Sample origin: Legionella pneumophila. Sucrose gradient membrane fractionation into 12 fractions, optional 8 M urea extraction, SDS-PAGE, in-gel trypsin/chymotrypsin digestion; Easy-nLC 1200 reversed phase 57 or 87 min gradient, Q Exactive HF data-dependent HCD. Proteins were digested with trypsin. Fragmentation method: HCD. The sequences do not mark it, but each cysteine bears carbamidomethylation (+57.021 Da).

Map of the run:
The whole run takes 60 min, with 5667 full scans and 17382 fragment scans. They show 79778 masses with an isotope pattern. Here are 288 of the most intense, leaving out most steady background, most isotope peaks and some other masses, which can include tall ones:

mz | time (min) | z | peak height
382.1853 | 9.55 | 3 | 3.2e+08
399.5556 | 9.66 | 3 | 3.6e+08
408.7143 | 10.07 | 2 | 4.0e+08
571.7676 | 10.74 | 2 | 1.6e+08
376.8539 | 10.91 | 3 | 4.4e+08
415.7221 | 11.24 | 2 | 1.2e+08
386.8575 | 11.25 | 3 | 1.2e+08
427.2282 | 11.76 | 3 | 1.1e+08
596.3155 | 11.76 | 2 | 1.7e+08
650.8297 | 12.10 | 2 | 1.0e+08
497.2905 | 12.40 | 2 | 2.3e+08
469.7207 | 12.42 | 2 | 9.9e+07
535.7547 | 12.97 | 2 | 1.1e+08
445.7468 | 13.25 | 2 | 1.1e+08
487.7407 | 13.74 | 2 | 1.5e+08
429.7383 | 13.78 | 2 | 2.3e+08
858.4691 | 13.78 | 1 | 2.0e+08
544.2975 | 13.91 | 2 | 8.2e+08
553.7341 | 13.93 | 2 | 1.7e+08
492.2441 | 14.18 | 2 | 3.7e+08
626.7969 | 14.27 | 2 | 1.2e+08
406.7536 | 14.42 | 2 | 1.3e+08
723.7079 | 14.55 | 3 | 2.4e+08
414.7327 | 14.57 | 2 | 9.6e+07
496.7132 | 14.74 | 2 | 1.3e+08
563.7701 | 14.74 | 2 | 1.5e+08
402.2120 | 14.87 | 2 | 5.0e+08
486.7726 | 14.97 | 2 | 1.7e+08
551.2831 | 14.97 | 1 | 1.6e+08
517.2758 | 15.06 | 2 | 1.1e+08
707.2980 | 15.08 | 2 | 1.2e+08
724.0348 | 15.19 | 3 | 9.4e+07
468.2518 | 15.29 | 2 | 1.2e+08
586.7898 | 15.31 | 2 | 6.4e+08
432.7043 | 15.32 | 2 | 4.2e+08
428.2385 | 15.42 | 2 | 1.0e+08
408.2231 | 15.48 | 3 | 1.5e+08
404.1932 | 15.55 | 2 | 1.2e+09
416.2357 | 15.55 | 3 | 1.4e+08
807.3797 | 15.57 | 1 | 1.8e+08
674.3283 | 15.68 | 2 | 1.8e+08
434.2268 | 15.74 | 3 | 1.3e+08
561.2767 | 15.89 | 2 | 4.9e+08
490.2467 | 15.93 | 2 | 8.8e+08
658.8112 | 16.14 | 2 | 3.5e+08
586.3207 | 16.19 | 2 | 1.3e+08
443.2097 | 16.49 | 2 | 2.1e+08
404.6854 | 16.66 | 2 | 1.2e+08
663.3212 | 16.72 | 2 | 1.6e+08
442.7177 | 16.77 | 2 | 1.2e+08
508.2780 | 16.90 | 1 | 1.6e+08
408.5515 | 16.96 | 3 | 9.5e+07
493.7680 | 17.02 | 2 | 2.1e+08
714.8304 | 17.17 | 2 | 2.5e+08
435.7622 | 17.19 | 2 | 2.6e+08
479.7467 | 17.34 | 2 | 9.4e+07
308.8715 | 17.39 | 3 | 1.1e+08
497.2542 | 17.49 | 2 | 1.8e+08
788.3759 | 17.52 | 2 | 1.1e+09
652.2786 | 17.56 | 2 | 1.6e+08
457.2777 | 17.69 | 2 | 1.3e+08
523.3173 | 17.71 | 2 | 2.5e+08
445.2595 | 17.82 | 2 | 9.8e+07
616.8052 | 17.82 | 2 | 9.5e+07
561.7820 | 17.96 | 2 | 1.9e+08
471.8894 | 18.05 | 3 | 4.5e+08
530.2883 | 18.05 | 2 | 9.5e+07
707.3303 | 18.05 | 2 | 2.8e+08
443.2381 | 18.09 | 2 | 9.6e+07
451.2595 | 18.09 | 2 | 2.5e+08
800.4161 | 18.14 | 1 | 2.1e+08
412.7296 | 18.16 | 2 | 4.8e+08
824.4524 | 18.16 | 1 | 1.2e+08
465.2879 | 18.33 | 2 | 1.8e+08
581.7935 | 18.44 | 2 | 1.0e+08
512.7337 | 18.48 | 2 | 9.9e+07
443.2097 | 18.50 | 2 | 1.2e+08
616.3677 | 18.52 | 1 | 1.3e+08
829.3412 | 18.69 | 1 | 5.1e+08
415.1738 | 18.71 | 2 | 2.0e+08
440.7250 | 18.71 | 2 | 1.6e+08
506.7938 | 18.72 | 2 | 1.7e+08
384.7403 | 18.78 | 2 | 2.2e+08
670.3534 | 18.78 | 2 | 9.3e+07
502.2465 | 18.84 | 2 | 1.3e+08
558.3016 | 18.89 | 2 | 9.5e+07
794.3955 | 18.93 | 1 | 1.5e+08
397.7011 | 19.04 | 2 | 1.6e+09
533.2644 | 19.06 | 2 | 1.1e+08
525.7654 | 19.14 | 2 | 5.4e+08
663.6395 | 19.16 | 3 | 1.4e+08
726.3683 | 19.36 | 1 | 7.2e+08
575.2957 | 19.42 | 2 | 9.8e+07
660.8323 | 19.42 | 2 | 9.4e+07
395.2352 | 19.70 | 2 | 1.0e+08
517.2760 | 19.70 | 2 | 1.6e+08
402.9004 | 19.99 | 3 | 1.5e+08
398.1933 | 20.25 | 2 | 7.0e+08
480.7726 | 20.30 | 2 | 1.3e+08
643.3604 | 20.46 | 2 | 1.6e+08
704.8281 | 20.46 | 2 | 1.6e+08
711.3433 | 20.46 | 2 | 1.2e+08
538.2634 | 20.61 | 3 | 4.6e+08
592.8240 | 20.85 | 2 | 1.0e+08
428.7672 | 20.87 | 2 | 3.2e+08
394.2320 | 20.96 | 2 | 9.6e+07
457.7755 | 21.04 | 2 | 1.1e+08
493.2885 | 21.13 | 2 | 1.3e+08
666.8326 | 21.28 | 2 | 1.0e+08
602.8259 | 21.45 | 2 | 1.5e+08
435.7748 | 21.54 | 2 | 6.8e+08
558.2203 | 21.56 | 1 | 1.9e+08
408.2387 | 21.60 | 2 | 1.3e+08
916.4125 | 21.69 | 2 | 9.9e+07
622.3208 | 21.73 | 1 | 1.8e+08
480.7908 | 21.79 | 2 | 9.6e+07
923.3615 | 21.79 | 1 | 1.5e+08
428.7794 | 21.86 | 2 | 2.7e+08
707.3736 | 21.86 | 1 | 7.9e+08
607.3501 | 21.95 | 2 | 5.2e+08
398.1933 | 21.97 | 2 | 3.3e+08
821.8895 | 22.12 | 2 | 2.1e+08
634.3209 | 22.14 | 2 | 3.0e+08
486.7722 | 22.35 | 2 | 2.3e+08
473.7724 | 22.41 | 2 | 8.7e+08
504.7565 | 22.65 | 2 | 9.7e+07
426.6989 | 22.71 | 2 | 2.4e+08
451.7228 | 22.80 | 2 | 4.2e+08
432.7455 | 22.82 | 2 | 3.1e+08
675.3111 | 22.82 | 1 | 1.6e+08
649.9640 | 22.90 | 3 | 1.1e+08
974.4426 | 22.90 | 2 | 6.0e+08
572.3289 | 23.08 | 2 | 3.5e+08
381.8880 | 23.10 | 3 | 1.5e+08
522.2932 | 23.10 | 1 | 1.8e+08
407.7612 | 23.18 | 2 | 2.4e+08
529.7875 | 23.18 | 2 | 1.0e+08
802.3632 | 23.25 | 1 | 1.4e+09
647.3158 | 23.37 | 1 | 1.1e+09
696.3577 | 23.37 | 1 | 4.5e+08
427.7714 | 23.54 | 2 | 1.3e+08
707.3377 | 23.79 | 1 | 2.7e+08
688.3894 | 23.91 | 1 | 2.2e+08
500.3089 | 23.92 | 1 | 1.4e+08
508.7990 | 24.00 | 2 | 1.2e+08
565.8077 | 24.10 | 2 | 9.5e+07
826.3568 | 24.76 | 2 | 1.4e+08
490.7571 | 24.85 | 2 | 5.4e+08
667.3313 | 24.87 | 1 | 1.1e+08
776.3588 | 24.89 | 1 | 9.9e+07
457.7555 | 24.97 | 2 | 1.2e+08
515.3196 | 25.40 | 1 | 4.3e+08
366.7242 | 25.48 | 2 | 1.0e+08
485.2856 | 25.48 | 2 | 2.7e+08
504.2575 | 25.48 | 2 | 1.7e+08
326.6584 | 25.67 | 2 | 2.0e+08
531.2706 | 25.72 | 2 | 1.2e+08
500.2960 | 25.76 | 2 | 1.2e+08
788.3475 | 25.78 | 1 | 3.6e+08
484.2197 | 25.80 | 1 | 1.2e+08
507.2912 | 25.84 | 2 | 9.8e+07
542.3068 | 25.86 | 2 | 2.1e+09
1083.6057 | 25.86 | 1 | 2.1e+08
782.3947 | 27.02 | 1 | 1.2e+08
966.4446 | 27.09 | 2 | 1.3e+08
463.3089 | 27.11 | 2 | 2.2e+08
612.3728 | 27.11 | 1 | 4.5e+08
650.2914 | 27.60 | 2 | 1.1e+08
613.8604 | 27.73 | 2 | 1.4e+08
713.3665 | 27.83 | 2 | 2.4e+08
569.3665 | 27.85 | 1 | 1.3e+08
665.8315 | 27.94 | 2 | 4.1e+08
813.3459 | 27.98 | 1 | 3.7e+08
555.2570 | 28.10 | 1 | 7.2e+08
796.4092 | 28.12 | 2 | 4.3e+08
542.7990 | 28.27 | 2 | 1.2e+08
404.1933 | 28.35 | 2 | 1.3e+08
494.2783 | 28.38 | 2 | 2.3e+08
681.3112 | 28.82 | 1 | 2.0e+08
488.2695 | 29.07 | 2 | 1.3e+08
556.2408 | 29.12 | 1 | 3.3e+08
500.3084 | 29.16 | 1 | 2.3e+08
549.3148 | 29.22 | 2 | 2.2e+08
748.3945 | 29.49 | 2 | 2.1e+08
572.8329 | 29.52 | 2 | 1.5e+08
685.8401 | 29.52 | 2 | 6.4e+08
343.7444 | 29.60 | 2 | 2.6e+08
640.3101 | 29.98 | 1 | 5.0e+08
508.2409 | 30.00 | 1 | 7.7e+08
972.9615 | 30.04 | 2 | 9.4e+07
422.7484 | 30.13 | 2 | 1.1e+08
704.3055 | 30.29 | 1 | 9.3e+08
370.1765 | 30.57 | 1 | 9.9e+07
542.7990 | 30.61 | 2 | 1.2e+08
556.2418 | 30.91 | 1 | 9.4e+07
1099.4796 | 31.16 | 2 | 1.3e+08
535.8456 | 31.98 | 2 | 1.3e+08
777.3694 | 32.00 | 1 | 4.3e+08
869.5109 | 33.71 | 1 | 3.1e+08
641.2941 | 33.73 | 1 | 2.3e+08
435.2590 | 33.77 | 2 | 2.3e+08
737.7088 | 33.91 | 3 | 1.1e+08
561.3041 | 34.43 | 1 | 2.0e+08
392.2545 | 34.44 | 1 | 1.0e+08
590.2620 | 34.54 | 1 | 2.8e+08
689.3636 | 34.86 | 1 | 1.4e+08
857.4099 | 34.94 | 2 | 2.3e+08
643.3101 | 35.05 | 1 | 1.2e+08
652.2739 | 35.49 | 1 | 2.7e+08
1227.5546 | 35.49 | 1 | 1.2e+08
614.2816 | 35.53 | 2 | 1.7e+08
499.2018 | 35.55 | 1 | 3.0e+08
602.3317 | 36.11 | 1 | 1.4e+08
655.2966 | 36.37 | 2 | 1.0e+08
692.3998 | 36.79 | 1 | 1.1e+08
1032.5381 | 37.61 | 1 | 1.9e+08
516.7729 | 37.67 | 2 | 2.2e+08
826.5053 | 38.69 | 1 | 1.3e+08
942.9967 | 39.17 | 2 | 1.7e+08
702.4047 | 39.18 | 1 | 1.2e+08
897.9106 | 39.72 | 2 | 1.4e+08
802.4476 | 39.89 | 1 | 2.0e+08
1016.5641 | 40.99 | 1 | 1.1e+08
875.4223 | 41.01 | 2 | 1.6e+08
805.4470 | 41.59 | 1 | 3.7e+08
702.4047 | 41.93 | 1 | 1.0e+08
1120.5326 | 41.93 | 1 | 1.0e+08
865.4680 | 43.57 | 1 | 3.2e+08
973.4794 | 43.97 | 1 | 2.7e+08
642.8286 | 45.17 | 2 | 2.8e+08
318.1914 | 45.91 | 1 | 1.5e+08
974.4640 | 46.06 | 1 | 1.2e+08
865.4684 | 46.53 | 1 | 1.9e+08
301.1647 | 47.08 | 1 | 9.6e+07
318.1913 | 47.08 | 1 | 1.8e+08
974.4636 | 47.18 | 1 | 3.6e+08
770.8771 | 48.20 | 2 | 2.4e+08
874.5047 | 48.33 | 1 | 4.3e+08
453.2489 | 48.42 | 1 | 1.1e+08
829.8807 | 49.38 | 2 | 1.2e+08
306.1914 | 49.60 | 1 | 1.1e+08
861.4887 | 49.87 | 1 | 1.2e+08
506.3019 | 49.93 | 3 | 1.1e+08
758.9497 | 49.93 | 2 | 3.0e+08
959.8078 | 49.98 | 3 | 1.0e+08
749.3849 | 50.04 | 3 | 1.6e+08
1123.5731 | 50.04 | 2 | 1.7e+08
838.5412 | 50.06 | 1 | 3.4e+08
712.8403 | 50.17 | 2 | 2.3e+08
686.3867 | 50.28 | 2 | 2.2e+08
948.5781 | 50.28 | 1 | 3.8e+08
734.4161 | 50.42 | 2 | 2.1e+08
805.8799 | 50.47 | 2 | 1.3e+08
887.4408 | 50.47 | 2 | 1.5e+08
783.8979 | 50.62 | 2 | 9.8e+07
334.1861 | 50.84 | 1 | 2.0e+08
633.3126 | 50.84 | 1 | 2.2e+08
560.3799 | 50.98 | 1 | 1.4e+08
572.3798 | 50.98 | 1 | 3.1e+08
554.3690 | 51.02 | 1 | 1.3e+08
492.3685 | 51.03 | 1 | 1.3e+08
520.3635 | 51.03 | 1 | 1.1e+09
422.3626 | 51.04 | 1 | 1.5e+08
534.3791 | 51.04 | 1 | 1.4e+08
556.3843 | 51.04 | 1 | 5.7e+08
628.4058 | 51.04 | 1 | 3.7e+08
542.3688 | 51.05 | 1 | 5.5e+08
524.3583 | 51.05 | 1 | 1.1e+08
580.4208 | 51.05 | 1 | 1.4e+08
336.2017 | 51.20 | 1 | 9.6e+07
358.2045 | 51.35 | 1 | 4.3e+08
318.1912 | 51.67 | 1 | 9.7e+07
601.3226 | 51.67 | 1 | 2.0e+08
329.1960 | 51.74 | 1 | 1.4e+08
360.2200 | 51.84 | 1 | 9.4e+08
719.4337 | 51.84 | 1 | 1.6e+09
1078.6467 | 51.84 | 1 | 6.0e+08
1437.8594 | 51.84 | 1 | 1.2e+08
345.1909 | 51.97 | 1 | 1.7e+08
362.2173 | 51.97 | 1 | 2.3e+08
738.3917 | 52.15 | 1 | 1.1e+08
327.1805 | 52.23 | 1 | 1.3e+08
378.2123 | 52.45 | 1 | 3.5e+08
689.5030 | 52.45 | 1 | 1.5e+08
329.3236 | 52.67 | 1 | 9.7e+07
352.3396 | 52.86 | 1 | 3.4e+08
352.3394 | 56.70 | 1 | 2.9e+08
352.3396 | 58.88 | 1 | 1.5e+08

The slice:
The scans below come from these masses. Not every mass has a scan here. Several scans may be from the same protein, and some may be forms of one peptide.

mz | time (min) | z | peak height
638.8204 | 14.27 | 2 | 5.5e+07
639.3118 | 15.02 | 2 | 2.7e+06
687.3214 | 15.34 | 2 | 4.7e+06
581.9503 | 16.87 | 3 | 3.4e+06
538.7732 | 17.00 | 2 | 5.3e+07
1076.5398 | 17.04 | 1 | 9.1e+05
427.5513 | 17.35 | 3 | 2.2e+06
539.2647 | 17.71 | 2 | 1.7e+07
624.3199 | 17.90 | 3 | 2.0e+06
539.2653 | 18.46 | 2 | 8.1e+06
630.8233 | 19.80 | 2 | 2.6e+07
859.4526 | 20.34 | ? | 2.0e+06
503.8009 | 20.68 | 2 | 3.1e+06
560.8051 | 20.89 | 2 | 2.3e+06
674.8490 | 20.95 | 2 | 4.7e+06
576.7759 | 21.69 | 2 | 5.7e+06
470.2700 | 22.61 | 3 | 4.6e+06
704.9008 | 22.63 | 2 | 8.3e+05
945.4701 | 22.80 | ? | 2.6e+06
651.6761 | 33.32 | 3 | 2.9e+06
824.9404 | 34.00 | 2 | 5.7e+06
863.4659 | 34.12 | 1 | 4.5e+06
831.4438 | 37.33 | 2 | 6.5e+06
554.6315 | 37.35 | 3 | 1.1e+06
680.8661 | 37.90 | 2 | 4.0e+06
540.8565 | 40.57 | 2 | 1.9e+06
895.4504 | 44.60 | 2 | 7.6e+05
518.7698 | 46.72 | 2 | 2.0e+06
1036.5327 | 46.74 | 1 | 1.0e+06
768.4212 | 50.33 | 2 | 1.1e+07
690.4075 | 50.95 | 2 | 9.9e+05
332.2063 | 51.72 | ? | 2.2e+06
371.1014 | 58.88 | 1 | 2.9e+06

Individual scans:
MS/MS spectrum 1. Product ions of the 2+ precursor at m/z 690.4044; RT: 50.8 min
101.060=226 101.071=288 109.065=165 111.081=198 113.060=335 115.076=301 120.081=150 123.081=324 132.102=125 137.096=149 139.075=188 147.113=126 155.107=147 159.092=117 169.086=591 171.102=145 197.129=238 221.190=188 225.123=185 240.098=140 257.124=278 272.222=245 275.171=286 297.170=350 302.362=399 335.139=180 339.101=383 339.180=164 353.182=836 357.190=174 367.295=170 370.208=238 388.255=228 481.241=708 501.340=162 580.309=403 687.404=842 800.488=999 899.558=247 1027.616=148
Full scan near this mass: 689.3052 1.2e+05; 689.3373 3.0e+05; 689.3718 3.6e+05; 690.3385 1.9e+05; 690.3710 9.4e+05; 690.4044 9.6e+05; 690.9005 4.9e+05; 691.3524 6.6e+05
Sequences that fit: {"(pyro)-QIQQVIGEILGAK": "strong, 90%"}
Fragment annotation:
101.071: imm. Q
147.113: y1
197.129: a2
225.123: b2
257.124: int QQ
275.171: y3
353.182: b3
370.208: int IQQ
388.255: y4
481.241: b4
501.340: y5
580.309: b5
687.404: y7
800.488: y8
899.558: y9
1027.616: y10

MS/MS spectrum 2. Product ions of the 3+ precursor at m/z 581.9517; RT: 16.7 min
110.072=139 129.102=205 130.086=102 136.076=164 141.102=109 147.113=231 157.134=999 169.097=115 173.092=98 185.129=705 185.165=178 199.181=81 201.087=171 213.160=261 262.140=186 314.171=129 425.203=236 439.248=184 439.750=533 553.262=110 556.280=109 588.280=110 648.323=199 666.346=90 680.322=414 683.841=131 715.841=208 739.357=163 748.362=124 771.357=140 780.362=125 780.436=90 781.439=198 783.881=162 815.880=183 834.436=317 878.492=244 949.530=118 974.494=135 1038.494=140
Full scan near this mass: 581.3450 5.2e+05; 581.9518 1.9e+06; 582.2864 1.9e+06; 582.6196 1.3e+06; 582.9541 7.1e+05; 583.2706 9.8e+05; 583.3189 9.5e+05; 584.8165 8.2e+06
Sequences that fit: {"LAEAPSHGM(ox)PALQYDK": "very strong, 99%"}
Fragment annotation:
110.072: imm. H
129.102: y1-H2O
130.086: y1-NH3
136.076: imm. Y
141.102: int AP-CO
147.113: y1
157.134: a2
169.097: int AP
173.092: int AE-CO
185.129: b2
201.087: int AE
262.140: y2
314.171: b3
425.203: y3
553.262: y4
556.280: y10-CH4SO^2
588.280: y10^2
648.323: y12-CH4SO^2
666.346: y5
680.322: y12^2
683.841: y13-CH4SO^2
715.841: y13^2
748.362: y14-CH4SO^2
771.357: y14-H2O^2
780.362: y14^2
783.881: y15-CH4SO^2
815.880: y15^2
834.436: y7
974.494: y9-CH4SO
1038.494: y9

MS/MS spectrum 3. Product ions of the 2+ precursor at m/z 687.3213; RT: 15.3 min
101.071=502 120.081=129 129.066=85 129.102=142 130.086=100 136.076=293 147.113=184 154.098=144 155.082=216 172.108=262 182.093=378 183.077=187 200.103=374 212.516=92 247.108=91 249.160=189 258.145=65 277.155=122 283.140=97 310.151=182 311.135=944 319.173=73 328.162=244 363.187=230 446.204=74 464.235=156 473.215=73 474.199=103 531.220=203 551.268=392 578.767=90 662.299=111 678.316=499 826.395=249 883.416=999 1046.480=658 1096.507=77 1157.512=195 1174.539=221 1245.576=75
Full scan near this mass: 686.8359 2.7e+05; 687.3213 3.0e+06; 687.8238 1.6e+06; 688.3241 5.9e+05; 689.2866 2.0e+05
Sequences that fit: {"QAQYGFQSTSEK": "very strong, 99%"}
Fragment annotation:
101.071: a1
120.081: imm. F
129.102: y1-H2O
130.086: y1-NH3
136.076: imm. Y
147.113: y1
172.108: a2
182.093: b2-H2O
183.077: b2-NH3
200.103: b2
258.145: y2-H2O
310.151: b3-H2O
311.135: b3-NH3
328.162: b3
363.187: y3
464.235: y4
473.215: b4-H2O
474.199: b4-NH3
531.220: b5-NH3
551.268: y5
578.767: y10-H2O^2
662.299: y6-NH3
678.316: precursor-H2O^2
826.395: y7
883.416: y8
1046.480: y9
1157.512: y10-NH3
1174.539: y10
1245.576: y11

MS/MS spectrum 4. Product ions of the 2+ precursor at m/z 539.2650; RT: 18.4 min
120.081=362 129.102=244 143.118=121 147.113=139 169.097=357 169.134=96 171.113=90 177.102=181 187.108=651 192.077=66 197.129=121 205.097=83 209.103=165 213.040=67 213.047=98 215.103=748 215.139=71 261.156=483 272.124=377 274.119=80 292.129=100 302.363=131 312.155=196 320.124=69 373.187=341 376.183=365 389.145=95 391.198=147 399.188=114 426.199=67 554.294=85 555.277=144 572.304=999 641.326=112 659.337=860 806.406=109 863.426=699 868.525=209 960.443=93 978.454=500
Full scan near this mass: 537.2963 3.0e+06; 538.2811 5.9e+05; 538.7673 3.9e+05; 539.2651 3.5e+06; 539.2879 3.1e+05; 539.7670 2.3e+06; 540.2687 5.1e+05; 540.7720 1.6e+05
Sequences that fit: {"VN(deam)GFSPVDNK": "very strong, 99%"}
Fragment annotation:
120.081: imm. F
129.102: y1-H2O
147.113: y1
169.134: int PV-CO
177.102: int GF-CO
187.108: a2
197.129: int PV
205.097: int GF
215.103: b2
261.156: y2
272.124: b3
274.119: int GFS-H2O
292.129: int GFS
312.155: int PVD
320.124: int N(deam)GF
376.183: y3
399.188: int SPVD
426.199: int PVDN
554.294: y5-H2O
555.277: y5-NH3
572.304: y5
641.326: y6-H2O
659.337: y6
806.406: y7
863.426: y8
960.443: y9-H2O
978.454: y9

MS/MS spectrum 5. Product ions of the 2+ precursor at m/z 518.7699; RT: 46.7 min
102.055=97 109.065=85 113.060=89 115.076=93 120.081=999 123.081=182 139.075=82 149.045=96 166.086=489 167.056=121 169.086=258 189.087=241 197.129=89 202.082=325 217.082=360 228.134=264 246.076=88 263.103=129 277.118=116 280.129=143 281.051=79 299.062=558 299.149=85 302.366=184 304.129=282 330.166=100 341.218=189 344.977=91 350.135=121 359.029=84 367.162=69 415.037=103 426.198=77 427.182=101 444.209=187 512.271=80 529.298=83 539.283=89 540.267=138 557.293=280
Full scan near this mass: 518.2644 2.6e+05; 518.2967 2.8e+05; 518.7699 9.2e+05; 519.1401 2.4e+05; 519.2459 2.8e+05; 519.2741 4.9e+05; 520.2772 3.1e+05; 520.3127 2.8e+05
Sequences that fit: {"SELNLISNF": "very strong, 99%"}
Fragment annotation:
102.055: imm. E
120.081: imm. F
166.086: y1
189.087: a2
202.082: int SN
217.082: b2
228.134: int LN
263.103: y2-NH3
280.129: y2
330.166: b3
341.218: int LNL
350.135: y3-NH3
367.162: y3
426.198: b4-H2O
427.182: b4-NH3
444.209: b4
529.298: a5
539.283: b5-H2O
540.267: b5-NH3
557.293: b5

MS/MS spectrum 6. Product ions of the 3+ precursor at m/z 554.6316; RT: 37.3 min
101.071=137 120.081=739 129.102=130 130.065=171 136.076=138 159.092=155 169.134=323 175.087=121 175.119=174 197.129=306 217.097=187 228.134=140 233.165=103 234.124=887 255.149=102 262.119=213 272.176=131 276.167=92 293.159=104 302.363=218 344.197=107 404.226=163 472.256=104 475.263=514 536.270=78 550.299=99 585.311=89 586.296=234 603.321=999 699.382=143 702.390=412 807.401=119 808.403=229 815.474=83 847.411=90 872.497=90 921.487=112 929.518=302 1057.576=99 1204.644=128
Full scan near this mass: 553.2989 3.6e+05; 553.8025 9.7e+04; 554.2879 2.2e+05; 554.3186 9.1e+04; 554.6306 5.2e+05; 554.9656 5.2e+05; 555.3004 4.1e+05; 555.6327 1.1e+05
Sequences that fit: {"NFPVFQGGLVQAQTR": "very strong, 99%"}
Fragment annotation:
101.071: imm. Q
120.081: imm. F
169.134: int PV-CO
175.119: y1
197.129: int PV
228.134: int VQ
234.124: a2
262.119: b2
276.167: y2
293.159: y5-H2O^2
344.197: int FPV
404.226: y3
472.256: int PVFQ
475.263: y4
585.311: y5-H2O
586.296: y5-NH3
603.321: y5
702.390: y6
815.474: y7
847.411: b8
872.497: y8
929.518: y9
1057.576: y10
1204.644: y11

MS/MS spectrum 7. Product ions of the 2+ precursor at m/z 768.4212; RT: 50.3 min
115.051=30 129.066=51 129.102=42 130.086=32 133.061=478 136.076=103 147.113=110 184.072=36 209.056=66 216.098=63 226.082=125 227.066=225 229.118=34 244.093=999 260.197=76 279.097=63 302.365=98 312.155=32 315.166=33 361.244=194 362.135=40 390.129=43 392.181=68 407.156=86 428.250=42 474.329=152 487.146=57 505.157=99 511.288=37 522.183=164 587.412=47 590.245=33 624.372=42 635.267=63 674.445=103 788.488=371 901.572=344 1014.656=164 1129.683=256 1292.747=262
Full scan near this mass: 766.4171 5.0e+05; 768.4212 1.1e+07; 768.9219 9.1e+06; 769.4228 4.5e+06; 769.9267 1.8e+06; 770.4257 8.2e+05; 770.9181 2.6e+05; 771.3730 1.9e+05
Sequences that fit: {"DQYDLINSILTLK": "very strong, 99%"}
Fragment annotation:
129.102: y1-H2O
130.086: y1-NH3
136.076: imm. Y
147.113: y1
216.098: a2
226.082: b2-H2O
227.066: b2-NH3
229.118: int DL
244.093: b2
260.197: y2
279.097: int YD
315.166: int INS
361.244: y3
390.129: b3-NH3
392.181: int YDL
407.156: b3
428.250: int LINS
474.329: y4
505.157: b4-NH3
522.183: b4
587.412: y5
635.267: b5
674.445: y6
788.488: y7
901.572: y8
1014.656: y9
1129.683: y10
1292.747: y11

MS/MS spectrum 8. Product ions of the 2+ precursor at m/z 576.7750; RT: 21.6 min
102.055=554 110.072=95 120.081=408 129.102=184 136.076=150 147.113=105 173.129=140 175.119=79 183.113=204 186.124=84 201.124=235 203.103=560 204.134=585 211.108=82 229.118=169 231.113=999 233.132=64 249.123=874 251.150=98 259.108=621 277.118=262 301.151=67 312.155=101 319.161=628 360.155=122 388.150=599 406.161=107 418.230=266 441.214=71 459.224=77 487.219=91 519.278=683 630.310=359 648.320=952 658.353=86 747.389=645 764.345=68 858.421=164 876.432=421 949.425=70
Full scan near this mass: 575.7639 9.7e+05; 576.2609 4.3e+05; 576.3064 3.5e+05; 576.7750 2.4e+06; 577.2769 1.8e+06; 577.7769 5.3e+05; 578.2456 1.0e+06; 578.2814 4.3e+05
Sequences that fit: {"EFEVETVDGK": "very strong, 99%"}
Fragment annotation:
102.055: a1
120.081: imm. F
129.102: y1-H2O
147.113: y1
173.129: int TV-CO
183.113: int TV-H2O
186.124: y2-H2O
201.124: int TV
204.134: y2
211.108: int EV-H2O
229.118: int EV
249.123: a2
259.108: b2-H2O
277.118: b2
301.151: y3-H2O
319.161: y3
388.150: b3-H2O
406.161: b3
418.230: y4
487.219: b4-H2O
519.278: y5
630.310: y6-H2O
648.320: y6
747.389: y7
858.421: y8-H2O
876.432: y8
949.425: b8

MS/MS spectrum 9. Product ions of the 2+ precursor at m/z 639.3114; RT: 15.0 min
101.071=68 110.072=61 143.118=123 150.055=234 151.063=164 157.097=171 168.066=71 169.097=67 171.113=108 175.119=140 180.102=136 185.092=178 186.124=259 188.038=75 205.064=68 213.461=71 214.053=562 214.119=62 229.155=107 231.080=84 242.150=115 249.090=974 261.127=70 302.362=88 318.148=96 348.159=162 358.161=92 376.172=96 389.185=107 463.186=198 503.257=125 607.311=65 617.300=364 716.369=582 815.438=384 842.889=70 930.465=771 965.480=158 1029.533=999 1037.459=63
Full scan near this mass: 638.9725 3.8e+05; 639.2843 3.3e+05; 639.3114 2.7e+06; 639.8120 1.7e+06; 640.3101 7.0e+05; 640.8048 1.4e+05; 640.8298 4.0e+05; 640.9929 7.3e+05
Sequences that fit: {"TM(ox)VDVVNAQQ(deam)R": "weak, 60%", "TM(ox)VDVVNAQ(deam)QR": "weak, 40%"}
Localization is not certain.
Fragment annotation for the leading candidate:
101.071: imm. Q
175.119: y1
185.092: b2-CH4SO
186.124: int VN-CO
214.119: int VN
231.080: b2-H2O
249.090: b2
348.159: b3
463.186: b4
503.257: y4
607.311: precursor-CH4SO^2
617.300: y5
716.369: y6
815.438: y7
930.465: y8
1029.533: y9

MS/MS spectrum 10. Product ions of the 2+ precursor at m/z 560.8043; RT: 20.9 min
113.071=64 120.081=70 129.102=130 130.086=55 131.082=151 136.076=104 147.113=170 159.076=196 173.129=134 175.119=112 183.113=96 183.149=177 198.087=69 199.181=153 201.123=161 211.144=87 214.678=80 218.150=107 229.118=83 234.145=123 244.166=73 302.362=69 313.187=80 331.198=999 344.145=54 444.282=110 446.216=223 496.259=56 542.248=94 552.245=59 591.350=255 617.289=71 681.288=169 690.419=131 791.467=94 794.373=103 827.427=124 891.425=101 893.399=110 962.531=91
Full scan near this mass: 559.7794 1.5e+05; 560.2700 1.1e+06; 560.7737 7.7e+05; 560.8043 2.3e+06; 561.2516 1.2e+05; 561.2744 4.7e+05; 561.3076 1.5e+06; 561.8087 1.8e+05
Sequences that fit: {"ASGNTVFIPSK": "very strong, 99%"}
Fragment annotation:
120.081: imm. F
129.102: y1-H2O
130.086: y1-NH3
131.082: a2
147.113: y1
159.076: b2
173.129: int TV-CO
183.113: int TV-H2O
183.149: int IP-CO
198.087: b3-H2O
201.123: int TV
211.144: int IP
234.145: y2
313.187: y3-H2O
331.198: y3
444.282: y4
591.350: y5
690.419: y6
791.467: y7
962.531: y9

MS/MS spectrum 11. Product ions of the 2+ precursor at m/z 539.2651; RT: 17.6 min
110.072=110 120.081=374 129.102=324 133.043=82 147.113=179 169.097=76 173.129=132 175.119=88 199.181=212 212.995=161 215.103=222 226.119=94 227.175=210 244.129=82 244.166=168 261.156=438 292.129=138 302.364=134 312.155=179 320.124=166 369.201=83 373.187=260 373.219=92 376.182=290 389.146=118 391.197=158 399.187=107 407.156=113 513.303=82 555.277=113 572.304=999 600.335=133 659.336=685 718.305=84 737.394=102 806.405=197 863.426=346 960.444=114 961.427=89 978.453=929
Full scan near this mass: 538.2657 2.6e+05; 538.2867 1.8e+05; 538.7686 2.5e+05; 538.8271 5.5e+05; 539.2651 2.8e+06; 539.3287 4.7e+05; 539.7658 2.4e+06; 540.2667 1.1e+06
Same precursor as scan 4. Shared peaks include that scan's y1, y2, y3, y5, y6, y7, y8 and y9.
Sequences that fit: {"VN(deam)GFSPVDNK": "very strong, 99%"}
Fragment annotation:
120.081: imm. F
129.102: y1-H2O
147.113: y1
215.103: b2
244.129: a3
261.156: y2
292.129: int GFS
312.155: int PVD
320.124: int N(deam)GF
376.182: y3
399.187: int SPVD
407.156: int N(deam)GFS
555.277: y5-NH3
572.304: y5
659.336: y6
806.405: y7
863.426: y8
960.444: y9-H2O
961.427: y9-NH3
978.453: y9

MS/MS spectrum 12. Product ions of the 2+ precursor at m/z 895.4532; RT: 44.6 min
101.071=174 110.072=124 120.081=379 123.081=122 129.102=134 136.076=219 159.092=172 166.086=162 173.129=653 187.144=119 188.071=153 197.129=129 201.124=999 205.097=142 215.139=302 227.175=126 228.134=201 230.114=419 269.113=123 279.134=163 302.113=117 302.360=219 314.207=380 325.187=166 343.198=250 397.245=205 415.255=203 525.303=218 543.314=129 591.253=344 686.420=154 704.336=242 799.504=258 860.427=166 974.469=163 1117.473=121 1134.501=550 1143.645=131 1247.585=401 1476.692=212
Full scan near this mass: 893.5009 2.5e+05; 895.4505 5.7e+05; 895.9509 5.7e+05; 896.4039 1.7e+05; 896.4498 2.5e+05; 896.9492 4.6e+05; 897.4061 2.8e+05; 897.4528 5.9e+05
Sequences that fit: {"SIITQICNGVLHGQSY": "very strong, 99%"}
Fragment annotation:
101.071: imm. Q
110.072: imm. H
136.076: imm. Y
173.129: a2
187.144: int IT-CO
197.129: int IT-H2O
201.124: b2
215.139: int IT
227.175: int II
230.114: int TQ
269.113: y2
314.207: b3
325.187: int ITQ-H2O
343.198: int ITQ
397.245: b4-H2O
415.255: b4
525.303: b5-H2O
543.314: b5
591.253: y5
704.336: y6
860.427: y8
974.469: y9
1117.473: y10-NH3
1134.501: y10
1247.585: y11
1476.692: y13

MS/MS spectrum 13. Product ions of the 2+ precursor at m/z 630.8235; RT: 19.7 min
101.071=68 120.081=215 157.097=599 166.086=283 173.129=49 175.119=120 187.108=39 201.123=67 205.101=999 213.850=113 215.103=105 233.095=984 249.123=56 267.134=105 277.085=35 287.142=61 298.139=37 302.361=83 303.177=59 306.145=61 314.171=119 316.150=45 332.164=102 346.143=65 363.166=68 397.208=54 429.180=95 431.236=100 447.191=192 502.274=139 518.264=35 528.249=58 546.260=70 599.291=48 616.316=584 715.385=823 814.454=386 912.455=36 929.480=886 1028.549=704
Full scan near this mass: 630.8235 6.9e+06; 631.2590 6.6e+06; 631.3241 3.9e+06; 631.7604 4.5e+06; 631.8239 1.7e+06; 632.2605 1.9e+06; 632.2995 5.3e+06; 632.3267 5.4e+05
Sequences that fit: {"TMVDVVNAQQR": "very strong, 99%"}
Fragment annotation:
101.071: imm. Q
175.119: y1
187.108: int VD-CO
205.101: a2
215.103: int VD
233.095: b2
303.177: y2
314.171: int VDV
332.164: b3
346.143: int MVD
429.180: b4-H2O
431.236: y3
447.191: b4
502.274: y4
518.264: a5
528.249: b5-H2O
546.260: b5
599.291: y5-NH3
616.316: y5
715.385: y6
814.454: y7
912.455: y8-NH3
929.480: y8
1028.549: y9

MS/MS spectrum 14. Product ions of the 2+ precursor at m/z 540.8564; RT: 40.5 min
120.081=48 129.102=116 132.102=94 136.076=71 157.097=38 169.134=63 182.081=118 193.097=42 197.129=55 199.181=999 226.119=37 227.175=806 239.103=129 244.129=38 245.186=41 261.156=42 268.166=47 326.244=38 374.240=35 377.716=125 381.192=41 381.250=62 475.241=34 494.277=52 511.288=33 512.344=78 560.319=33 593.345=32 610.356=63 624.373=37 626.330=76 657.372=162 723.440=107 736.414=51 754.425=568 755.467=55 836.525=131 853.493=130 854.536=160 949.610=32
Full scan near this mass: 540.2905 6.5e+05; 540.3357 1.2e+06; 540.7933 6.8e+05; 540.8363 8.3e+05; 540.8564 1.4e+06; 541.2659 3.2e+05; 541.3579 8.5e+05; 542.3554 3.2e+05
Sequences that fit: {"LLVDKPVALL": "very strong, 99%"}
Fragment annotation:
132.102: y1
169.134: int PV-CO
197.129: int PV
199.181: a2
227.175: b2
244.129: int DK
245.186: y2
268.166: int PVA
326.244: b3
374.240: b7-H2O^2
381.250: int PVAL
512.344: y5
755.467: y7
836.525: b8
854.536: y8
949.610: b9

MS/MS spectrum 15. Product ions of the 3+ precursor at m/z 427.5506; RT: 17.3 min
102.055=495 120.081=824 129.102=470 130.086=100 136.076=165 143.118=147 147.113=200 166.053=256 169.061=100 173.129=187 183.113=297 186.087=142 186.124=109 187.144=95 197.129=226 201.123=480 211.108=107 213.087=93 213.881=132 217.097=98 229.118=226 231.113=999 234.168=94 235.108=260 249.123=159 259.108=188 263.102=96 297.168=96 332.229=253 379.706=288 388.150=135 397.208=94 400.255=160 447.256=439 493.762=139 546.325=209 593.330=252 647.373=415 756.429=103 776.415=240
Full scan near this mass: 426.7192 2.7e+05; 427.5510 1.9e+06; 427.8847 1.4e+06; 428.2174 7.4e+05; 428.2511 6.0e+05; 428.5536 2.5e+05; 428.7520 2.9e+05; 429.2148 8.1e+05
Against scan 8, this peptide measures about 128.09 Da heavier. The peaks in common include scan 8's y1. Shifted by that mass: that scan's y2 to 332.229 (y3 here), y3 to 447.256 (y4 here), y4 to 546.325 (y5 here), y5 to 647.373 (y6 here), y6 to 776.415 (y7 here).
Sequences that fit: {"EFEVETVDGKK": "very strong, 99%"}
Fragment annotation:
102.055: a1
120.081: imm. F
129.102: y1-H2O
130.086: y1-NH3
147.113: y1
173.129: int TV-CO
183.113: int TV-H2O
186.124: int GK
201.123: int TV
211.108: int EV-H2O
229.118: int EV
249.123: a2
259.108: b2-H2O
332.229: y3
379.706: y7-H2O^2
388.150: b3-H2O
447.256: y4
493.762: y9-H2O^2
546.325: y5
647.373: y6
776.415: y7

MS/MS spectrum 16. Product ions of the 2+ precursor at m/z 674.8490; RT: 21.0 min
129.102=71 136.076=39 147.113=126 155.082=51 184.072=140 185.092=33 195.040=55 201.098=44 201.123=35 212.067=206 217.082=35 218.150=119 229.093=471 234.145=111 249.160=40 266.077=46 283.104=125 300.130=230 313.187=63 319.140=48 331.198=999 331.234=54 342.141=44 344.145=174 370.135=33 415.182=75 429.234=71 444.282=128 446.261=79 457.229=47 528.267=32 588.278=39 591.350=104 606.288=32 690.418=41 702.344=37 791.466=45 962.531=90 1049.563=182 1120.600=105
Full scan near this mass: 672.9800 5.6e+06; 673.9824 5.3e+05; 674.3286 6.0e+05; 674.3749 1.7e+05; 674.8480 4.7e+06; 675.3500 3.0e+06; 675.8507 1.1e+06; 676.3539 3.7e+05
Against scan 10, the neutral mass is about 228.09 Da heavier. Shared peaks include scan 10's y1, y2, y3, y4, y5, y6, y7 and y9.
Sequences that fit: {"NNASGNTVFIPSK": "very strong, 99%"}
Fragment annotation:
129.102: y1-H2O
147.113: y1
185.092: int PS
201.098: a2
201.123: int TV
212.067: b2-NH3
229.093: b2
234.145: y2
283.104: b3-NH3
300.130: b3
313.187: y3-H2O
331.198: y3
370.135: b4-NH3
444.282: y4
591.350: y5
690.418: y6
791.466: y7
962.531: y9
1049.563: y10
1120.600: y11

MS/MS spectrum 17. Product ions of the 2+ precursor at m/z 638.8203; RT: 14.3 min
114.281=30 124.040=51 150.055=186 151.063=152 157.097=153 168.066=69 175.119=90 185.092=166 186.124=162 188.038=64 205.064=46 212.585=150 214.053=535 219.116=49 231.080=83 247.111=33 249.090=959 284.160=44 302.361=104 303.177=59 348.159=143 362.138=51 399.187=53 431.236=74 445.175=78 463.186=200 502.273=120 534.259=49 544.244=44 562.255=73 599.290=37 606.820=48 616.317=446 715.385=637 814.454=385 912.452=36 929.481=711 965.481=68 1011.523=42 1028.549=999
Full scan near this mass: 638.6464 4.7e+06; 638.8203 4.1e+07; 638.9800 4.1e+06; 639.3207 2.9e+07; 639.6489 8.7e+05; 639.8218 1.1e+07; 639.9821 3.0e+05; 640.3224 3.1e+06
Against scan 13, this peptide measures about 15.99 Da heavier. Shared peaks include that scan's y2, y3, y4, y5, y6, y7, y8 and y9. Moved by the same mass: that scan's b2 to 249.090, b3 to 348.159, b4 to 463.186, b5 to 562.255.
Sequences that fit: {"TM(ox)VDVVNAQQR": "very strong, 99%"}
Fragment annotation:
175.119: y1
185.092: b2-CH4SO
219.116: int M(ox)V-CO
231.080: b2-H2O
247.111: int M(ox)V
249.090: b2
284.160: b3-CH4SO
303.177: y2
348.159: b3
362.138: int M(ox)VD
399.187: b4-CH4SO
431.236: y3
445.175: b4-H2O
463.186: b4
502.273: y4
534.259: a5
544.244: b5-H2O
562.255: b5
599.290: y5-NH3
606.820: precursor-CH4SO^2
616.317: y5
715.385: y6
814.454: y7
912.452: y8-NH3
929.481: y8
1011.523: y9-NH3
1028.549: y9

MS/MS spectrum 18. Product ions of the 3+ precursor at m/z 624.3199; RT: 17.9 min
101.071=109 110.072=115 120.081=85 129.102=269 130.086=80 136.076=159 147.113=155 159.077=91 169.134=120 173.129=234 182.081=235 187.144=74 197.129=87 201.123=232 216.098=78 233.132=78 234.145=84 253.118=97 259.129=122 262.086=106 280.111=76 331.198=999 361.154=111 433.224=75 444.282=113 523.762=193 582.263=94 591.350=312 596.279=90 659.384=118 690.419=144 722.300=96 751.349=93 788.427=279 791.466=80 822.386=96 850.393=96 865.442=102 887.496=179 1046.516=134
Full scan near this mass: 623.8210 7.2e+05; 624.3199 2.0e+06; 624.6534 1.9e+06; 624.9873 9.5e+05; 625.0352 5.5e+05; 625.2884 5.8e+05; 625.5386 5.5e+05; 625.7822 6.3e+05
Against scan 16, this peptide measures about 522.25 Da heavier. The peaks in common include scan 16's y1, y2, y3, y4, y5, y6 and y7. Moved by the same mass: that scan's b2 to 751.349 (b7 here), b3 to 822.386 (b8 here).
Sequences that fit: {"ASQVHNNASGNTVFIPSK": "very strong, 99%"}
Fragment annotation:
101.071: imm. Q
110.072: imm. H
120.081: imm. F
129.102: y1-H2O
130.086: y1-NH3
147.113: y1
159.077: b2
173.129: int TV-CO
201.123: int TV
216.098: int SQ
234.145: y2
331.198: y3
444.282: y4
582.263: b12-H2O^2
591.350: y5
690.419: y6
751.349: b7
791.466: y7
822.386: b8
887.496: y8-H2O

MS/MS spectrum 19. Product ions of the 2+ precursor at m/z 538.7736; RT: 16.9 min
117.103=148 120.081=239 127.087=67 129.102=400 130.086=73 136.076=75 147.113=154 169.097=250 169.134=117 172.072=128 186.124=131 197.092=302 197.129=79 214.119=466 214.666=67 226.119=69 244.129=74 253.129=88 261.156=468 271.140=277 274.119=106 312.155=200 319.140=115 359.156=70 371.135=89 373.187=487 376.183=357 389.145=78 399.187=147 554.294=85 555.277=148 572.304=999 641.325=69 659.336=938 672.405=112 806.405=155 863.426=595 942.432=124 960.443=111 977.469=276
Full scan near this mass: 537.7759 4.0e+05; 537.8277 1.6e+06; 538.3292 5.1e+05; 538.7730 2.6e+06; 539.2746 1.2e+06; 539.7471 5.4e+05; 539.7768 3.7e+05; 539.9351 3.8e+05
Relative to scan 4, the neutral mass is about 0.98 Da lighter. Recurring here: scan 4's y1, y2, y3, y5, y6, y7 and y8. Shifted by that mass: scan 4's b2 to 214.119, b3 to 271.140, y9 to 977.469.
Sequences that fit: {"VNGFSPVDNK": "very strong, 99%"}
Fragment annotation:
120.081: imm. F
129.102: y1-H2O
130.086: y1-NH3
147.113: y1
169.134: int PV-CO
172.072: int NG
186.124: a2
197.092: b2-NH3
197.129: int PV
214.119: b2
244.129: y2-NH3
253.129: b3-H2O
261.156: y2
271.140: b3
312.155: int PVD
319.140: int NGF
359.156: y3-NH3
376.183: y3
399.187: int SPVD
554.294: y5-H2O
555.277: y5-NH3
572.304: y5
641.325: y6-H2O
659.336: y6
806.405: y7
863.426: y8
960.443: y9-NH3
977.469: y9

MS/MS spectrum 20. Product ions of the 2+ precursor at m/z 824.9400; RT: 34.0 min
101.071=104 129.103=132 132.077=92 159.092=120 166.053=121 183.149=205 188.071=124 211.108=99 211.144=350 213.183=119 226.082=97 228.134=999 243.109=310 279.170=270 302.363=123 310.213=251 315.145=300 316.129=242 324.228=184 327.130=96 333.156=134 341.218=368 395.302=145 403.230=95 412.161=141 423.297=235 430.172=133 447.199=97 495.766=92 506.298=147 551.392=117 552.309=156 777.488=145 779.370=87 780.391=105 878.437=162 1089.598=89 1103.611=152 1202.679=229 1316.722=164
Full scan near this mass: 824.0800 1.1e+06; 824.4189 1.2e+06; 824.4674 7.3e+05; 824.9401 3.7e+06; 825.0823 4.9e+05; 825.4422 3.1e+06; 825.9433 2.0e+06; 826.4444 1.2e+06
Sequences that fit: {"IPLVKPEPNDVNQW": "very strong, 99%"}
Fragment annotation:
101.071: imm. Q
159.092: imm. W
183.149: a2
211.144: b2
310.213: int PLV
315.145: y2-H2O
316.129: y2-NH3
324.228: b3
327.130: int PND
333.156: y2
395.302: a4
423.297: b4
430.172: y3-NH3
447.199: y3
551.392: b5
552.309: b10^2
777.488: b7
1103.611: b10
1202.679: b11
1316.722: b12

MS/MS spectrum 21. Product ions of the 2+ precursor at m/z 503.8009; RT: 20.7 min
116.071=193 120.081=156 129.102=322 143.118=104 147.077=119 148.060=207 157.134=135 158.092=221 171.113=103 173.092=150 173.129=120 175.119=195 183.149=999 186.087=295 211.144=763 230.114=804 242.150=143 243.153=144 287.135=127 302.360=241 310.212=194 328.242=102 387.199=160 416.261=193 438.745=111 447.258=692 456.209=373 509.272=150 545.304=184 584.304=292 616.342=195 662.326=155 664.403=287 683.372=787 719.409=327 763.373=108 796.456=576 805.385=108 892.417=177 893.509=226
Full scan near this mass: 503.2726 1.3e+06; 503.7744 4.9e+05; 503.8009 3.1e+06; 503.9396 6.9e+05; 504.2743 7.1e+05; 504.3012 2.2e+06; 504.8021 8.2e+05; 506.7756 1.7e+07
Sequences that fit: {"IPLVKPEPN": "very strong, 99%"}
Fragment annotation:
183.149: a2
211.144: b2
230.114: y2
310.212: int PLV
438.745: y8-NH3^2
447.258: y8^2
456.209: y4
584.304: y5
664.403: int PLVKPE
683.372: y6
796.456: y7
893.509: y8

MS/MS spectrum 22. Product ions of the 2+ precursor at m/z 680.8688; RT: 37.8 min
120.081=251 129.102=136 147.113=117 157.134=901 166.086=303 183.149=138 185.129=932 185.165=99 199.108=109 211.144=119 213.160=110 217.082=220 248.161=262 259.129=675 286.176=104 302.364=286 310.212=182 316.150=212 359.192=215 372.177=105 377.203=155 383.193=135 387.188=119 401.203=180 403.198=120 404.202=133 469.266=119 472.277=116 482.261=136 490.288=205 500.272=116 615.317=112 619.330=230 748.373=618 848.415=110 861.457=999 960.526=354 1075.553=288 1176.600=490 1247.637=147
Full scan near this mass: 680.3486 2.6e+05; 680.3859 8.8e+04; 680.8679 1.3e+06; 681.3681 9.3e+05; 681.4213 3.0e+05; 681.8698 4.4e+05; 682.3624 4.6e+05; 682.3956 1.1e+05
Sequences that fit: {"LATDVIEELETK": "strong, 90%"}
Fragment annotation:
129.102: y1-H2O
147.113: y1
157.134: a2
185.129: b2
185.165: int VI-CO
213.160: int VI
217.082: int TD
248.161: y2
286.176: b3
316.150: int TDV
359.192: y3-H2O
372.177: int IEE
377.203: y3
383.193: b4-H2O
387.188: int ATDV
401.203: b4
472.277: y4-H2O
482.261: b5-H2O
490.288: y4
500.272: b5
615.317: y11-H2O^2
619.330: y5
748.373: y6
861.457: y7
960.526: y8
1075.553: y9
1176.600: y10
1247.637: y11

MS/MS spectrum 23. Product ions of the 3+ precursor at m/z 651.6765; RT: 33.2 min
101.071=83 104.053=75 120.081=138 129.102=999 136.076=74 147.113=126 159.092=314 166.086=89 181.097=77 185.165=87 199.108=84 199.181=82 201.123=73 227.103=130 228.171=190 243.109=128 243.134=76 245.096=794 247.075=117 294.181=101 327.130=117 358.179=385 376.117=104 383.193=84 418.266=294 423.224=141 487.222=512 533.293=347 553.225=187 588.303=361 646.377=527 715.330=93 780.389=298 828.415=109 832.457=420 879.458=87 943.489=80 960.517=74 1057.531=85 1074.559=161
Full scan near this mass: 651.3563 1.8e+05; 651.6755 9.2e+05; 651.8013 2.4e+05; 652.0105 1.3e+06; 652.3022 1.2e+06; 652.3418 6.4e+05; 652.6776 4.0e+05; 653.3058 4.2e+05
Sequences that fit: {"VKPEPNDVNQWIDTGLK": "very strong, 99%"}
Fragment annotation:
101.071: imm. Q
129.102: y1-H2O
147.113: y1
159.092: imm. W
201.123: y4-NH3^2
228.171: b2
327.130: int PND
418.266: y4
533.293: y5
553.225: int PEPND
646.377: y6
780.389: b7
832.457: y7
879.458: b8
943.489: y8-NH3
960.517: y8
1057.531: y9-NH3
1074.559: y9

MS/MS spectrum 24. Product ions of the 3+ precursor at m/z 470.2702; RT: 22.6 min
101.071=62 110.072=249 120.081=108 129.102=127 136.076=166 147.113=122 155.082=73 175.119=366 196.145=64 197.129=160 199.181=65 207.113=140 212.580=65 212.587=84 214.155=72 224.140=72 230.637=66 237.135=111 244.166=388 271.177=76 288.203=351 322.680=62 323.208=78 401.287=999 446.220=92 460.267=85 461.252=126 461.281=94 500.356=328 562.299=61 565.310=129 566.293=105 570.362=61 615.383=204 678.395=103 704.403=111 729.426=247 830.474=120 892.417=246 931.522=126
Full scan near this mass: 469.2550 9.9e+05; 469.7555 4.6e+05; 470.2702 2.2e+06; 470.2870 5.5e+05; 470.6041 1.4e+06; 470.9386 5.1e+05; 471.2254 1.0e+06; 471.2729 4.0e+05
Sequences that fit: {"QLVHTTNDVLLR": "very strong, 99%"}
Fragment annotation:
101.071: a1
110.072: imm. H
175.119: y1
214.155: a2
224.140: b2-H2O
230.637: b4-H2O^2
237.135: int VH
271.177: y2-NH3
288.203: y2
323.208: b3-H2O
401.287: y3
446.220: b8-H2O^2
460.267: b4-H2O
461.252: b4-NH3
500.356: y4
562.299: b5-NH3
615.383: y5
729.426: y6
830.474: y7
892.417: b8-NH3
931.522: y8

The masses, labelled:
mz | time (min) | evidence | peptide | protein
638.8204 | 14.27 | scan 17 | TM(ox)VDVVNAQQR | Outer membrane protein TolC (Q5ZXN2)
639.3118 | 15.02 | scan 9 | TM(ox)VDVVNAQQ(deam)R (site uncertain) | Outer membrane protein TolC (Q5ZXN2)
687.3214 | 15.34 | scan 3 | QAQYGFQSTSEK | Outer membrane protein TolC (Q5ZXN2)
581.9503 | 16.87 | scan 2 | LAEAPSHGM(ox)PALQYDK | soj
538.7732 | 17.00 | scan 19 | VNGFSPVDNK | Outer membrane protein TolC (Q5ZXN2)
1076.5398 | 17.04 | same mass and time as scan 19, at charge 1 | VNGFSPVDNK | Outer membrane protein TolC (Q5ZXN2)
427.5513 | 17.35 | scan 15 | EFEVETVDGKK | sidD
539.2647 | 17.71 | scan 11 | VN(deam)GFSPVDNK | Outer membrane protein TolC (Q5ZXN2)
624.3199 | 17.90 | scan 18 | ASQVHNNASGNTVFIPSK | Outer membrane protein TolC (Q5ZXN2)
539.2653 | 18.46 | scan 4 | VN(deam)GFSPVDNK | Outer membrane protein TolC (Q5ZXN2)
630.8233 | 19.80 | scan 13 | TMVDVVNAQQR | Outer membrane protein TolC (Q5ZXN2)
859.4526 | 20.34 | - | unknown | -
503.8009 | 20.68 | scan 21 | IPLVKPEPN | Outer membrane protein TolC (Q5ZXN2)
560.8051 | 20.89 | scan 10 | ASGNTVFIPSK | Outer membrane protein TolC (Q5ZXN2)
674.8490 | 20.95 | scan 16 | NNASGNTVFIPSK | Outer membrane protein TolC (Q5ZXN2)
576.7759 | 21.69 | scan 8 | EFEVETVDGK | sidD
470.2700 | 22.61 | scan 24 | QLVHTTNDVLLR | soj
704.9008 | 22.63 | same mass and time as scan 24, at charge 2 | QLVHTTNDVLLR | soj
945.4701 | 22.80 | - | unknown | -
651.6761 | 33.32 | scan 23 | VKPEPNDVNQWIDTGLK | Outer membrane protein TolC (Q5ZXN2)
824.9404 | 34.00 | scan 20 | IPLVKPEPNDVNQW | Outer membrane protein TolC (Q5ZXN2)
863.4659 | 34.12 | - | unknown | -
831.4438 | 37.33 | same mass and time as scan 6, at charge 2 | NFPVFQGGLVQAQTR | Outer membrane protein TolC (Q5ZXN2)
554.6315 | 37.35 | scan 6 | NFPVFQGGLVQAQTR | Outer membrane protein TolC (Q5ZXN2)
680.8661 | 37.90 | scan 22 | LATDVIEELETK | sidD
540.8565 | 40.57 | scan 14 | LLVDKPVALL | RMD1 family protein (A0A130UMG6)
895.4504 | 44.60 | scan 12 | SIITQICNGVLHGQSY | sidD
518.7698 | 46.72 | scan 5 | SELNLISNF | RMD1 family protein (A0A130UMG6)
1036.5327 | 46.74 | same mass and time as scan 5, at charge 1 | SELNLISNF | RMD1 family protein (A0A130UMG6)
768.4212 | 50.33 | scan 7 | DQYDLINSILTLK | Outer membrane protein TolC (Q5ZXN2)
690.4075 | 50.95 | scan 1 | (pyro)-QIQQVIGEILGAK | RMD1 family protein (A0A130UMG6)
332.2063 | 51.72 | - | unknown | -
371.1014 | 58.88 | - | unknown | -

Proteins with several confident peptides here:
- Scans 1, 5 and 14: 3 peptides of RMD1 family protein (JBJ86_11700, A0A130UMG6). These scans cover residues 76-85 and 167-188 of its 268 residues.
- Scans 2 and 24: 2 peptides of ParA family protein (soj, A0A133WX00). These scans cover residues 55-66 and 218-233 of its 256 residues.
- Scans 3, 4, 6, 7, 9, 10, 11, 13, 16, 17, 18, 19, 20, 21 and 23: 11 peptides of Outer membrane protein TolC (lpg0699, Q5ZXN2). These scans cover residues 225-244, 280-297, 308-334, 387-397, 408-420 and 443-452 of its 455 residues.
- Scans 8, 12, 15 and 22: 4 peptides of Adenosine monophosphate-protein hydrolase SidD (sidD, Q5ZSQ2). These scans cover residues 39-54, 264-274 and 461-472 of its 507 residues.